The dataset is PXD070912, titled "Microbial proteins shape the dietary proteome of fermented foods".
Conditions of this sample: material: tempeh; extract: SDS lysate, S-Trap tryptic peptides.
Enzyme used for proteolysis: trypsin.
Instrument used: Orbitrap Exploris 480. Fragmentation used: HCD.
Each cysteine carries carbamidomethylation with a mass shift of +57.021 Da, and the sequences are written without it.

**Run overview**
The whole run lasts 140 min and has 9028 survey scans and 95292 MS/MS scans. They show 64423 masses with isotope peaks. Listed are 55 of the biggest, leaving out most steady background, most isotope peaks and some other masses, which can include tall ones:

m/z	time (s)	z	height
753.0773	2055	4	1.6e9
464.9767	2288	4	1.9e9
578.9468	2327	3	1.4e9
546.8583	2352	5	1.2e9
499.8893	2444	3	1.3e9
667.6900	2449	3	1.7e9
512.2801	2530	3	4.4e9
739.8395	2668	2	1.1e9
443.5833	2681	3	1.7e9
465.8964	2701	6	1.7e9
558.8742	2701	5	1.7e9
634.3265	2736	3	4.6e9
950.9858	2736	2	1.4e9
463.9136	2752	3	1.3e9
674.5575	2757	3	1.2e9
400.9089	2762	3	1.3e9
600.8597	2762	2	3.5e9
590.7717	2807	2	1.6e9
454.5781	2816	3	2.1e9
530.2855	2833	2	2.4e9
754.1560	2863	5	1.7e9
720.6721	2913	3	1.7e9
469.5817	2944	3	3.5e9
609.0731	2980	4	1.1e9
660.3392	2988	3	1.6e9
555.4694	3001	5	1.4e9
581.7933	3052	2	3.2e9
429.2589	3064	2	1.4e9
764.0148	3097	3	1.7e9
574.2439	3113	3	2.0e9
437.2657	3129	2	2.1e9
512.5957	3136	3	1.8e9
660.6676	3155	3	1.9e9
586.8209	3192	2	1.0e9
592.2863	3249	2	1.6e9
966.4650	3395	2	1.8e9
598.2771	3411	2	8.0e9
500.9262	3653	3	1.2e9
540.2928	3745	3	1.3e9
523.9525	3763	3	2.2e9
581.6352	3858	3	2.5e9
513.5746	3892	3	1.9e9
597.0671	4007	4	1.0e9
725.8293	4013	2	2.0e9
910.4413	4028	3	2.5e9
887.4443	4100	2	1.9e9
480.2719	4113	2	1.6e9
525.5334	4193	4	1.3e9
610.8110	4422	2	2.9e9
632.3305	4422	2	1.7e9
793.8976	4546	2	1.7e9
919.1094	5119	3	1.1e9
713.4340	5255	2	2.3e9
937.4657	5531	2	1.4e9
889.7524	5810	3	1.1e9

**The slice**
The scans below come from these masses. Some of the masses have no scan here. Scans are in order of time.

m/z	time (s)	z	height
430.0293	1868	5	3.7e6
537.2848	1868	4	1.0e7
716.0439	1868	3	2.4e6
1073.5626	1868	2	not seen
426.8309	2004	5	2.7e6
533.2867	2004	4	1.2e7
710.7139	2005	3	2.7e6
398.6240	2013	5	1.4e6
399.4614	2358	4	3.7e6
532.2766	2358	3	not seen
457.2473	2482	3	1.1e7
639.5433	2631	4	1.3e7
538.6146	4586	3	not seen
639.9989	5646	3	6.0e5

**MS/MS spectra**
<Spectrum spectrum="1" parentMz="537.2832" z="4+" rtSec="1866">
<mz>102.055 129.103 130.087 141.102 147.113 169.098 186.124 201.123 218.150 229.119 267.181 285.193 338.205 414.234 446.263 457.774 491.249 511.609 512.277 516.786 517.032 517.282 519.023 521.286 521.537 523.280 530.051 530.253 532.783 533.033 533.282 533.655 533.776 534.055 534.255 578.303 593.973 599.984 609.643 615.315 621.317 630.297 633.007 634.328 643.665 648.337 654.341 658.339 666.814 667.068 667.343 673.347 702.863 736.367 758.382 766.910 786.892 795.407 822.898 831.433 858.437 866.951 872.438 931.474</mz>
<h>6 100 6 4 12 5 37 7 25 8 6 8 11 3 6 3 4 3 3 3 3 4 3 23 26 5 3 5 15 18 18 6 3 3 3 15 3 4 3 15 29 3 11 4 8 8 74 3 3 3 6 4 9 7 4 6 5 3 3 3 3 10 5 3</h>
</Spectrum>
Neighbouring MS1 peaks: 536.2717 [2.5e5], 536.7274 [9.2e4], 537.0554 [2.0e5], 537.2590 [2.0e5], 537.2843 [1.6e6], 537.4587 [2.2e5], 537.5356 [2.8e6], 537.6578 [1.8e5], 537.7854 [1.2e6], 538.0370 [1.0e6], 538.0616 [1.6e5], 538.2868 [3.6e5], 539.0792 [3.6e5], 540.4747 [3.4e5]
Peak annotations: [(129.103, "y(1)-H2O"), (654.341, "y(17)(3+)"), (186.124, "b(2)"), (621.317, "y(16)(3+)"), (521.537, "parent-CH4SO(4+) M+1"), (218.150, "y(2)"), (521.286, "parent-CH4SO(4+)"), (533.282, "parent-NH3(4+) M+1"), (533.033, "parent-NH3(4+)"), (532.783, "parent-H2O(4+)"), (578.303, "y(15)(3+)"), (147.113, "y(1)"), (338.205, "y(6)(2+)"), (866.951, "y(15)(2+)"), (702.863, "y(12)(2+)"), (229.119, "int. VE"), (643.665, "b(17)(3+)"), (285.193, "b(3)"), (736.367, "b(13)(2+)"), (201.123, "y(2)-NH3"), (446.263, "y(4)"), (102.055, "imm. E"), (130.087, "y(1)-NH3"), (766.910, "y(13)(2+)"), (667.343, "y(11)(2+)"), (267.181, "b(3)-H2O"), (786.892, "b(14)(2+)"), (169.098, "b(2)-NH3"), (491.249, "b(13)(3+)"), (831.433, "y(14)(2+)"), (414.234, "b(4)"), (658.339, "y(11)-H2O(2+)"), (931.474, "y(16)(2+)"), (858.437, "y(15)-NH3(2+)"), (511.609, "y(13)(3+)")]
ID: GKVEAEKARPM(+15.99)EETKVEAK
ID confidence: 99%

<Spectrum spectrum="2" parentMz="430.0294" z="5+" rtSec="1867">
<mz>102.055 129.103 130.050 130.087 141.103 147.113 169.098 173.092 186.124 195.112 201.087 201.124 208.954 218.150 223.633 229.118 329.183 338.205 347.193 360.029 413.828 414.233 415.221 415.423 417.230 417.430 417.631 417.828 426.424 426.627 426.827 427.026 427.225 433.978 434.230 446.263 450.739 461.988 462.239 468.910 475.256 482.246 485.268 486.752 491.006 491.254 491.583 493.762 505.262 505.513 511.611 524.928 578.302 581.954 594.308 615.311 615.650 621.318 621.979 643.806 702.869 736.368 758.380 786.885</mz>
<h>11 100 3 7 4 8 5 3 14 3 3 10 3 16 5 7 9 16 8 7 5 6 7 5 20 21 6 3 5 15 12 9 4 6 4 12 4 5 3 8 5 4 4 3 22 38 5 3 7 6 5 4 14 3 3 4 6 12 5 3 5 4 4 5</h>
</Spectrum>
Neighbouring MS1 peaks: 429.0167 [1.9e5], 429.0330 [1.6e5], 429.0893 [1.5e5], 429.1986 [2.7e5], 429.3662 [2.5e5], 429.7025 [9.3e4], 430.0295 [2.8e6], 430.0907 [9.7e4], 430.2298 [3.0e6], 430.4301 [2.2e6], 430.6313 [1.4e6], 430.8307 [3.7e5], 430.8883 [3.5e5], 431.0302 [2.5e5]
The same neutral mass as scan 1, at another charge and at about the same time. Recurring here: that scan's y(1), y(2), y(4), y(6)(2+), y(12)(2+), y(13)(3+), y(15)(3+) and y(16)(3+).
Peak annotations: [(129.103, "y(1)-H2O"), (491.254, "b(13)(3+)"), (417.430, "parent-CH4SO(5+) M+1"), (417.230, "parent-CH4SO(5+)"), (218.150, "y(2)"), (338.205, "y(6)(2+)"), (426.627, "parent-NH3(5+)"), (186.124, "b(2)"), (578.302, "y(15)(3+)"), (621.318, "y(16)(3+)"), (446.263, "y(4)"), (426.827, "parent-NH3(5+) M+1"), (102.055, "imm. E"), (201.124, "y(2)-NH3"), (329.183, "y(3)-H2O"), (427.026, "parent-NH3(5+) M+2"), (468.910, "y(12)(3+)"), (347.193, "y(3)"), (147.113, "y(1)"), (130.087, "y(1)-NH3"), (229.118, "int. VE"), (414.233, "b(4)"), (417.631, "parent-CH4SO(5+) M+2"), (426.424, "parent-H2O(5+)"), (511.611, "y(13)(3+)"), (786.885, "b(14)(2+)"), (702.869, "y(12)(2+)"), (223.633, "y(4)(2+)"), (169.098, "b(2)-NH3"), (427.225, "parent-NH3(5+) M+3"), (485.268, "b(5)"), (736.368, "b(13)(2+)"), (524.928, "b(14)(3+)"), (417.828, "parent-CH4SO(5+) M+3"), (173.092, "int. EA-CO"), (201.087, "int. EA")]
ID: GKVEAEKARPM(+15.99)EETKVEAK
ID confidence: 99%

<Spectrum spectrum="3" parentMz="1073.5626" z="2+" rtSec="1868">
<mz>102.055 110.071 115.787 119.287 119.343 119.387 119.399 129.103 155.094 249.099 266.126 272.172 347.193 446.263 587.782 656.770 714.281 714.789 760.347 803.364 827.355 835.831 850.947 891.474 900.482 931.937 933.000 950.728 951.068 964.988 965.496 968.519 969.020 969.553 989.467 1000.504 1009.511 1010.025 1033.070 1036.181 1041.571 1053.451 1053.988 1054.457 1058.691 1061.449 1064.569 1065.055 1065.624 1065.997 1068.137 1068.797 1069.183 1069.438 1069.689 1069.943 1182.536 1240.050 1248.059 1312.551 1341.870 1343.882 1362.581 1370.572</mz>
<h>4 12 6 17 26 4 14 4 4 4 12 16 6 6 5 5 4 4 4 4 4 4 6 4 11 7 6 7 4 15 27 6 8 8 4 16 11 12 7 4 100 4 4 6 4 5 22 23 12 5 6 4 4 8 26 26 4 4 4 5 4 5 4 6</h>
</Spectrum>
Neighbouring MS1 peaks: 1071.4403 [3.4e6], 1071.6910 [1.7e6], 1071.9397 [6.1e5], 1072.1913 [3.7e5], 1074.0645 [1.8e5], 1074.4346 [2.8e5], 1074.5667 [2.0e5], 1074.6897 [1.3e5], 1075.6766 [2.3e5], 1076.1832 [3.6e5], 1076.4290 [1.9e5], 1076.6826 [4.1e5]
Peak annotations: [(1041.571, "parent-CH4SO(2+)"), (965.496, "b(17)(2+) M+1"), (1065.055, "parent-NH3(2+)"), (1064.569, "parent-H2O(2+)"), (1000.504, "b(18)(2+)"), (964.988, "b(17)(2+)"), (900.482, "b(16)(2+)"), (969.553, "b(9)"), (446.263, "y(4)"), (347.193, "y(3)"), (850.947, "b(15)(2+)"), (129.103, "y(1)-H2O"), (891.474, "b(16)-H2O(2+)"), (102.055, "imm. E")]
ID: GKVEAEKARPM(+15.99)EETKVEAK
ID confidence: 90%

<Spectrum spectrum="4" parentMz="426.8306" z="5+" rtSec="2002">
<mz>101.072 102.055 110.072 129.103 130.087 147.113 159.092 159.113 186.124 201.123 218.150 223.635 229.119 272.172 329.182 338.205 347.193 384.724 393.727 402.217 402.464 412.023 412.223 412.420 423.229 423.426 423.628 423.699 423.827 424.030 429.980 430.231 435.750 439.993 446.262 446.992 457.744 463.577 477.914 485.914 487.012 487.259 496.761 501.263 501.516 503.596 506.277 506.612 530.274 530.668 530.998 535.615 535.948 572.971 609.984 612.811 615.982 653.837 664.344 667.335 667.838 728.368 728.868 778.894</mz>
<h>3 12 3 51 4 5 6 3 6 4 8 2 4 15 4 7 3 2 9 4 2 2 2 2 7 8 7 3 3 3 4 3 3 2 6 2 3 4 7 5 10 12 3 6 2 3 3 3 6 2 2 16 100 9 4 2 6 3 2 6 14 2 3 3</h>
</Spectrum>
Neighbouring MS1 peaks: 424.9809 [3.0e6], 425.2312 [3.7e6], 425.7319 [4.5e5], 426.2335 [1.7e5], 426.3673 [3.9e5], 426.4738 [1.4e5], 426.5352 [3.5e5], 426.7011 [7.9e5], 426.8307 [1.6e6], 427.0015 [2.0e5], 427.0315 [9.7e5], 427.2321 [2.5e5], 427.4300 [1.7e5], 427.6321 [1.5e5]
Against scan 1, this peptide measures about 15.99 Da lighter. The peaks in common include scan 1's b(2), y(1), y(2), y(4) and y(6)(2+). Shifted by that mass, divided by the ion's charge: that scan's b(13)(2+) to 728.368, b(13)(3+) to 485.914, b(14)(2+) to 778.894, y(13)(3+) to 506.277, y(15)(3+) to 572.971.
Peak annotations: [(129.103, "y(1)-H2O"), (102.055, "imm. E"), (572.971, "y(15)(3+)"), (423.426, "parent-NH3(5+)"), (218.150, "y(2)"), (423.229, "parent-H2O(5+)"), (338.205, "y(6)(2+)"), (423.628, "parent-NH3(5+) M+1"), (446.262, "y(4)"), (615.982, "y(16)(3+)"), (186.124, "b(2)"), (485.914, "b(13)(3+)"), (147.113, "y(1)"), (130.087, "y(1)-NH3"), (463.577, "y(12)(3+)"), (329.182, "y(3)-H2O"), (201.123, "y(2)-NH3"), (506.612, "y(13)(3+) M+1"), (424.030, "parent-NH3(5+) M+3"), (423.827, "parent-NH3(5+) M+2"), (347.193, "y(3)"), (728.868, "b(13)(2+) M+1"), (506.277, "y(13)(3+)"), (778.894, "b(14)(2+)"), (728.368, "b(13)(2+)"), (223.635, "y(4)(2+)")]
ID: GKVEAEKARPMEETKVEAK
ID confidence: 99%

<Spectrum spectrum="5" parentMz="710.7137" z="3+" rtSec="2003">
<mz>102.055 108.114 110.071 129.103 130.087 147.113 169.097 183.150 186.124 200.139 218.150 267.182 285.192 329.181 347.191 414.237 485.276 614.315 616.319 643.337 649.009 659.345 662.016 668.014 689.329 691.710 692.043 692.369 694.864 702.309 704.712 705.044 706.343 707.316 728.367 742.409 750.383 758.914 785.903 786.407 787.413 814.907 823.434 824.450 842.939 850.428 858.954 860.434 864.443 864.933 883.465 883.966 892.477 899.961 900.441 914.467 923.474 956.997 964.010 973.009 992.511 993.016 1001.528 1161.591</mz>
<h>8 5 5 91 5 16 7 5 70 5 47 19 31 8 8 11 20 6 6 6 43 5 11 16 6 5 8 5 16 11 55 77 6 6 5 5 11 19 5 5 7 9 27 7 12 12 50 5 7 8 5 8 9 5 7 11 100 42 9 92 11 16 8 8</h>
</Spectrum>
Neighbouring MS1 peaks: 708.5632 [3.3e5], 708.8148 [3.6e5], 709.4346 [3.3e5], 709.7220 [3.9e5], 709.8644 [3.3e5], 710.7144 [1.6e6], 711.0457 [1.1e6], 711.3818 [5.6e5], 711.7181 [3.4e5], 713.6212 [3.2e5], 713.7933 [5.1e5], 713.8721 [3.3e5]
Same neutral mass as scan 4, at another charge and at about the same time. Recurring here: scan 4's b(2), b(13)(2+), y(1), y(2) and y(3).
Peak annotations: [(923.474, "y(16)(2+)"), (973.009, "y(17)(2+)"), (129.103, "y(1)-H2O"), (705.044, "parent-NH3(3+)"), (186.124, "b(2)"), (704.712, "parent-H2O(3+)"), (858.954, "y(15)(2+)"), (218.150, "y(2)"), (649.009, "y(17)(3+)"), (956.997, "b(17)(2+)"), (285.192, "b(3)"), (823.434, "y(14)(2+)"), (485.276, "b(5)"), (267.182, "b(3)-H2O"), (758.914, "y(13)(2+)"), (147.113, "y(1)"), (694.864, "y(12)(2+)"), (993.016, "b(18)(2+) M+1"), (842.939, "b(15)(2+)"), (414.237, "b(4)"), (914.467, "y(16)-H2O(2+)"), (992.511, "b(18)(2+)"), (892.477, "b(16)(2+)"), (964.010, "y(17)-H2O(2+)"), (102.055, "imm. E"), (883.966, "b(16)-NH3(2+)"), (347.191, "y(3)"), (1161.591, "y(10)"), (329.181, "y(3)-H2O"), (692.043, "y(18)(3+) M+1"), (787.413, "y(7)-NH3"), (169.097, "b(2)-NH3"), (614.315, "b(6)"), (883.465, "b(16)-H2O(2+)"), (728.367, "b(13)(2+)"), (742.409, "b(7)"), (200.139, "y(2)-H2O"), (659.345, "y(11)(2+)"), (130.087, "y(1)-NH3"), (691.710, "y(18)(3+)")]
ID: GKVEAEKARPMEETKVEAK
ID confidence: 99%

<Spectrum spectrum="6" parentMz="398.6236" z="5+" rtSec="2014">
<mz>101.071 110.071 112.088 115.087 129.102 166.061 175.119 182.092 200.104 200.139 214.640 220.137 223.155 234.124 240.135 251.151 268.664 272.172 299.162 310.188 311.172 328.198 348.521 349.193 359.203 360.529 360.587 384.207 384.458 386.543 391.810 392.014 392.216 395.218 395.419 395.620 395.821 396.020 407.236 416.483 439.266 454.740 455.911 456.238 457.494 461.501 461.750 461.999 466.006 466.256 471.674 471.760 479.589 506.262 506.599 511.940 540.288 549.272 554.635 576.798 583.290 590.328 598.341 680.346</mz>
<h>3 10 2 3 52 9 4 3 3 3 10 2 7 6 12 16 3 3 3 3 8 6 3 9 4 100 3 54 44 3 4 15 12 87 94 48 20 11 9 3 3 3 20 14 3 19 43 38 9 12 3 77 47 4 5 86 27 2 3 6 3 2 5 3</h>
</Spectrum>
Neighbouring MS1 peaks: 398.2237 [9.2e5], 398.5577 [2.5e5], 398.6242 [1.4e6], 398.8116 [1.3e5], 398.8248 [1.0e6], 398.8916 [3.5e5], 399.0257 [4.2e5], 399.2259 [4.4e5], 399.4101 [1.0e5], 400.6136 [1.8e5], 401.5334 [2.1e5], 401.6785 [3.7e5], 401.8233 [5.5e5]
Peak annotations: [(395.419, "parent-NH3(5+) M+1"), (395.218, "parent-NH3(5+)"), (511.940, "y(15)(3+)"), (395.620, "parent-NH3(5+) M+2"), (479.589, "y(14)(3+)"), (395.821, "parent-NH3(5+) M+3"), (455.911, "y(13)(3+)"), (240.135, "b(2)-NH3"), (214.640, "y(3)(2+)"), (349.193, "y(6)(2+)"), (311.172, "b(3)-NH3"), (576.798, "y(11)(2+)"), (328.198, "b(3)"), (598.341, "b(12)(2+)"), (175.119, "y(1)"), (268.664, "b(5)-NH3(2+)"), (554.635, "y(16)(3+)"), (454.740, "y(9)(2+)"), (439.266, "b(4)-NH3"), (680.346, "y(6)-NH3"), (583.290, "y(5)-NH3"), (310.188, "b(3)-H2O"), (272.172, "y(2)"), (101.071, "imm. Q"), (220.137, "b(4)-NH3(2+)"), (112.088, "imm. R-NH3")]
ID: KQAKPAGRPFGGPPGDRPR
ID confidence: 99%

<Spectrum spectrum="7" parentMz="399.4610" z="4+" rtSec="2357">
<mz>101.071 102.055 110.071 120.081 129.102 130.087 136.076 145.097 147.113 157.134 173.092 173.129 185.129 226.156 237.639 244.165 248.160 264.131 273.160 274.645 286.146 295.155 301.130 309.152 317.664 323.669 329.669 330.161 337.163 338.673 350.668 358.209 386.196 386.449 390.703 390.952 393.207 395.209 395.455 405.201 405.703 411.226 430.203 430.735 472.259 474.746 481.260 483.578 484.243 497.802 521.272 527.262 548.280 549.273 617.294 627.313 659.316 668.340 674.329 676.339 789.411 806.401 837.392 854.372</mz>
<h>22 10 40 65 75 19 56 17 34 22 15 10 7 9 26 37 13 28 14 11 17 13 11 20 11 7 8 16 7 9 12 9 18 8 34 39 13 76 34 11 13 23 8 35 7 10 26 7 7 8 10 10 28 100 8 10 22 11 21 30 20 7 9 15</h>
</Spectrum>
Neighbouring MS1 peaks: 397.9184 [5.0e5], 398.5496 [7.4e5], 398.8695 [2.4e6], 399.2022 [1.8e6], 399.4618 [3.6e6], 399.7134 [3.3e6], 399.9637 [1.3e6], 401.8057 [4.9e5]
Peak annotations: [(395.209, "y(6)(2+)"), (129.102, "b(2)(2+)"), (120.081, "imm. F"), (136.076, "imm. Y"), (110.071, "imm. H"), (430.735, "y(7)(2+)"), (147.113, "y(1)"), (676.339, "y(5)"), (548.280, "y(4)"), (481.260, "y(8)(2+)"), (411.226, "y(3)"), (157.134, "int. AI-CO"), (659.316, "y(5)-NH3"), (101.071, "imm. Q"), (674.329, "b(11)(2+)"), (309.152, "b(5)-NH3(2+)"), (789.411, "y(6)"), (130.087, "y(1)-NH3"), (145.097, "int. TA-CO"), (330.161, "y(5)-NH3(2+)"), (173.092, "int. TA"), (393.207, "y(3)-H2O"), (248.160, "y(2)"), (274.645, "y(4)(2+)"), (301.130, "int. HY"), (317.664, "b(5)(2+)"), (338.673, "y(5)(2+)"), (617.294, "b(5)-NH3"), (329.669, "y(5)-H2O(2+)"), (806.401, "b(7)"), (483.578, "b(12)(3+)"), (185.129, "int. AI"), (472.259, "y(8)-H2O(2+)")]
ID: KKDFDTAIQHYTK
ID confidence: 99%

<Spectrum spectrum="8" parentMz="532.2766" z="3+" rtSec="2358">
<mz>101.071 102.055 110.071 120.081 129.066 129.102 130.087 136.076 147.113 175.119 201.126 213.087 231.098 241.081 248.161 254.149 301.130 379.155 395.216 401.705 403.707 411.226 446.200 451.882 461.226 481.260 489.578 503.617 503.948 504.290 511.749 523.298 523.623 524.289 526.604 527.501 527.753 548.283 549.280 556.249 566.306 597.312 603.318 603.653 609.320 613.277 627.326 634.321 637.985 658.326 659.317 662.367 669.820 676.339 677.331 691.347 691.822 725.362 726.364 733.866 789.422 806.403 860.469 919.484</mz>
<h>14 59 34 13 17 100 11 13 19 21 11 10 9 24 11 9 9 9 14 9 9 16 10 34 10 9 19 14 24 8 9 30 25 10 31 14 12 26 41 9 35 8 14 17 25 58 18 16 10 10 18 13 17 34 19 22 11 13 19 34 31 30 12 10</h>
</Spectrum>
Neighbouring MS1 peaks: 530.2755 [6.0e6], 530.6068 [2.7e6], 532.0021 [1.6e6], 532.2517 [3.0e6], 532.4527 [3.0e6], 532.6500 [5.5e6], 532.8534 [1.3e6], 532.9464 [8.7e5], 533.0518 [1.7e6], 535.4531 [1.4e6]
The same neutral mass as scan 7, at another charge and at about the same time. The peaks in common include that scan's y(1), y(2), y(3), y(4), y(5), y(6), y(6)(2+) and y(8)(2+).
Peak annotations: [(129.102, "b(2)(2+)"), (110.071, "imm. H"), (733.866, "y(12)(2+)"), (676.339, "y(5)"), (789.422, "y(6)"), (526.604, "parent-NH3(3+)"), (806.403, "b(7)"), (548.283, "y(4)"), (489.578, "y(12)(3+)"), (147.113, "y(1)"), (659.317, "y(5)-NH3"), (669.820, "y(11)(2+)"), (634.321, "b(5)"), (411.226, "y(3)"), (395.216, "y(6)(2+)"), (101.071, "imm. Q"), (120.081, "imm. F"), (725.362, "y(12)-NH3(2+)"), (136.076, "imm. Y"), (860.469, "y(7)"), (130.087, "y(1)-NH3"), (248.161, "y(2)"), (919.484, "b(8)"), (658.326, "y(5)-H2O"), (481.260, "y(8)(2+)"), (403.707, "b(7)(2+)"), (301.130, "int. HY")]
ID: KKDFDTAIQHYTK
ID confidence: 90%

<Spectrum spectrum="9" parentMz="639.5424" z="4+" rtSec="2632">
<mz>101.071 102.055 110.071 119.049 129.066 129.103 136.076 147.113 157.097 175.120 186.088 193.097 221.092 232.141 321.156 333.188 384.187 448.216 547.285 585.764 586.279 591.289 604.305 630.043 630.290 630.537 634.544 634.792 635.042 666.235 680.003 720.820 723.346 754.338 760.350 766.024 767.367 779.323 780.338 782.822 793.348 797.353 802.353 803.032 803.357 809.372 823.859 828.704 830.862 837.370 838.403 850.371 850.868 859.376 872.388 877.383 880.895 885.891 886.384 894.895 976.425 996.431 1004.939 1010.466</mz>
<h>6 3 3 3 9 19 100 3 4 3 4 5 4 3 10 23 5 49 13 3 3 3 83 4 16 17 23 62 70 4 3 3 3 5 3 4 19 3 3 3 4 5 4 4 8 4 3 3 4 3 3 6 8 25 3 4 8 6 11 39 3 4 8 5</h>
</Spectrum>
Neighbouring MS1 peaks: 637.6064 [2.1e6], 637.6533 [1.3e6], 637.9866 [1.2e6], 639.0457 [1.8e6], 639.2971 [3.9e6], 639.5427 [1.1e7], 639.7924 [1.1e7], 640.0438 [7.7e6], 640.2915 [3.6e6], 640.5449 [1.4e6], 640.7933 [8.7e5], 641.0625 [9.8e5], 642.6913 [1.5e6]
Peak annotations: [(136.076, "imm. Y"), (604.305, "y(6)"), (635.042, "parent-H2O(4+)"), (634.792, "b(12)-H2O(2+)"), (448.216, "y(4)"), (894.895, "b(17)(2+)"), (859.376, "b(16)(2+)"), (333.188, "y(3)"), (767.367, "y(7)"), (129.103, "int. GV-CO"), (547.285, "y(5)"), (886.384, "b(17)-NH3(2+)"), (129.066, "b(2)"), (850.868, "b(16)-NH3(2+)"), (1004.939, "b(19)(2+)"), (101.071, "a(2)"), (850.371, "b(16)-H2O(2+)"), (885.891, "b(17)-H2O(2+)"), (193.097, "int. GY-CO"), (384.187, "y(7)(2+)"), (802.353, "b(15)(2+)"), (186.088, "b(3)"), (157.097, "int. GV"), (996.431, "b(19)-NH3(2+)"), (221.092, "int. GY"), (666.235, "b(7)"), (793.348, "b(15)-H2O(2+)"), (838.403, "y(8)"), (232.141, "y(2)"), (828.704, "y(23)(3+)"), (110.071, "imm. H"), (779.323, "b(8)"), (976.425, "b(18)(2+)"), (175.120, "y(1)")]
ID: AGGYSDDINKQHDTTNAYGVDTGR
ID confidence: 99%

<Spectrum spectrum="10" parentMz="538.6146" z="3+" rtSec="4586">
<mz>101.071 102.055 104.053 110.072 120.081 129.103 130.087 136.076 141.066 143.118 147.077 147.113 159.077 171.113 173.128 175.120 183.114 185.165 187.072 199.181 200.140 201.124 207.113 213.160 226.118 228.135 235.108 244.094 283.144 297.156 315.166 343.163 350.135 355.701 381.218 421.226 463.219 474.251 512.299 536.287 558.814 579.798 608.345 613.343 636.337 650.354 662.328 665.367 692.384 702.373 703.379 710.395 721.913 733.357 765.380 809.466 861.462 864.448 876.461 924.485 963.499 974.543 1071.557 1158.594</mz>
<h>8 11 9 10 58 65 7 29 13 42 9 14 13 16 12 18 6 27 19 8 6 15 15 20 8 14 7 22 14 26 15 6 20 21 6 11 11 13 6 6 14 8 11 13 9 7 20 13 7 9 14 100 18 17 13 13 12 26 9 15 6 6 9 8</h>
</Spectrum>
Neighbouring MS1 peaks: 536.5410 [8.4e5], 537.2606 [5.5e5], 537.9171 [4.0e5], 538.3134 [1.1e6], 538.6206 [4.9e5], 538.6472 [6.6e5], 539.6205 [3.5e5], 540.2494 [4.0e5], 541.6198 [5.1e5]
Peak annotations: [(710.395, "y(6)"), (120.081, "imm. F"), (244.094, "b(3)"), (355.701, "y(6)(2+)"), (350.135, "int. SFD"), (187.072, "b(2)"), (175.120, "y(1)"), (315.166, "a(4)"), (924.485, "y(8)"), (159.077, "a(2)"), (809.466, "y(7)"), (613.343, "y(5)"), (463.219, "int. LSFD"), (110.072, "imm. H"), (1071.557, "y(9)"), (636.337, "y(11)(2+)"), (1158.594, "y(10)"), (579.798, "y(10)(2+)"), (692.384, "y(6)-H2O"), (536.287, "y(9)(2+)"), (512.299, "y(4)"), (343.163, "b(4)")]
ID: ADGVLSFDVPTSLHR
ID confidence: 99%

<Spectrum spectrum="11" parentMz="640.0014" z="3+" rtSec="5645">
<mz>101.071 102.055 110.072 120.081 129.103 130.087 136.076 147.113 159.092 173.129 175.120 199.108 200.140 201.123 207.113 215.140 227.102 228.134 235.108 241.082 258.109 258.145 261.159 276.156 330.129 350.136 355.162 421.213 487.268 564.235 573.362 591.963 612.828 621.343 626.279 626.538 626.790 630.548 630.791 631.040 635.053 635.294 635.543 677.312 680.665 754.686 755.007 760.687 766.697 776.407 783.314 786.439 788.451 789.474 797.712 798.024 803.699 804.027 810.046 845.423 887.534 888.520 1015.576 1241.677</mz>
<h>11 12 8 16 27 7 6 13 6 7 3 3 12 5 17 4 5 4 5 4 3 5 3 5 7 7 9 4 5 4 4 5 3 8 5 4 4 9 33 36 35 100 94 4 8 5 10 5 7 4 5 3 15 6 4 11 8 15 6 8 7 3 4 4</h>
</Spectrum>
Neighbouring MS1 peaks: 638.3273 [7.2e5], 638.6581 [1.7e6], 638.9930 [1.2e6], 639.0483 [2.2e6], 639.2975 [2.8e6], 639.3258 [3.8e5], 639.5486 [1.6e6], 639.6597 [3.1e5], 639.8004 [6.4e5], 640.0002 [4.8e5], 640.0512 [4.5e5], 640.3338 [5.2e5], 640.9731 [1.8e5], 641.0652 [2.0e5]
Peak annotations: [(129.103, "y(1)-H2O"), (207.113, "a(2)"), (120.081, "imm. F"), (788.451, "y(7)"), (147.113, "y(1)"), (102.055, "imm. E"), (101.071, "imm. Q"), (621.343, "y(11)(2+)"), (130.087, "y(1)-NH3"), (887.534, "y(8)"), (350.136, "b(3)"), (235.108, "b(2)"), (677.312, "b(6)"), (1241.677, "y(11)"), (776.407, "y(14)-NH3(2+)"), (564.235, "b(5)"), (1015.576, "y(9)"), (573.362, "y(5)"), (612.828, "y(11)-NH3(2+)")]
ID: SFDVDLPEQVSQAELIK
ID confidence: 99%

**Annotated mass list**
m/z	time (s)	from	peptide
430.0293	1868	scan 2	GKVEAEKARPM(+15.99)EETKVEAK
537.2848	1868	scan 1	GKVEAEKARPM(+15.99)EETKVEAK
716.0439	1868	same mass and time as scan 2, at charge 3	GKVEAEKARPM(+15.99)EETKVEAK
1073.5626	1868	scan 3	GKVEAEKARPM(+15.99)EETKVEAK
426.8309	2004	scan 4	GKVEAEKARPMEETKVEAK
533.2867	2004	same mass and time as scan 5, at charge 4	GKVEAEKARPMEETKVEAK
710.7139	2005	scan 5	GKVEAEKARPMEETKVEAK
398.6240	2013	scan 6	KQAKPAGRPFGGPPGDRPR
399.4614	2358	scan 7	KKDFDTAIQHYTK
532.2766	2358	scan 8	KKDFDTAIQHYTK
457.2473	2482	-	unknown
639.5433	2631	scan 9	AGGYSDDINKQHDTTNAYGVDTGR
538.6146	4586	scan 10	ADGVLSFDVPTSLHR
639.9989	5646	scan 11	SFDVDLPEQVSQAELIK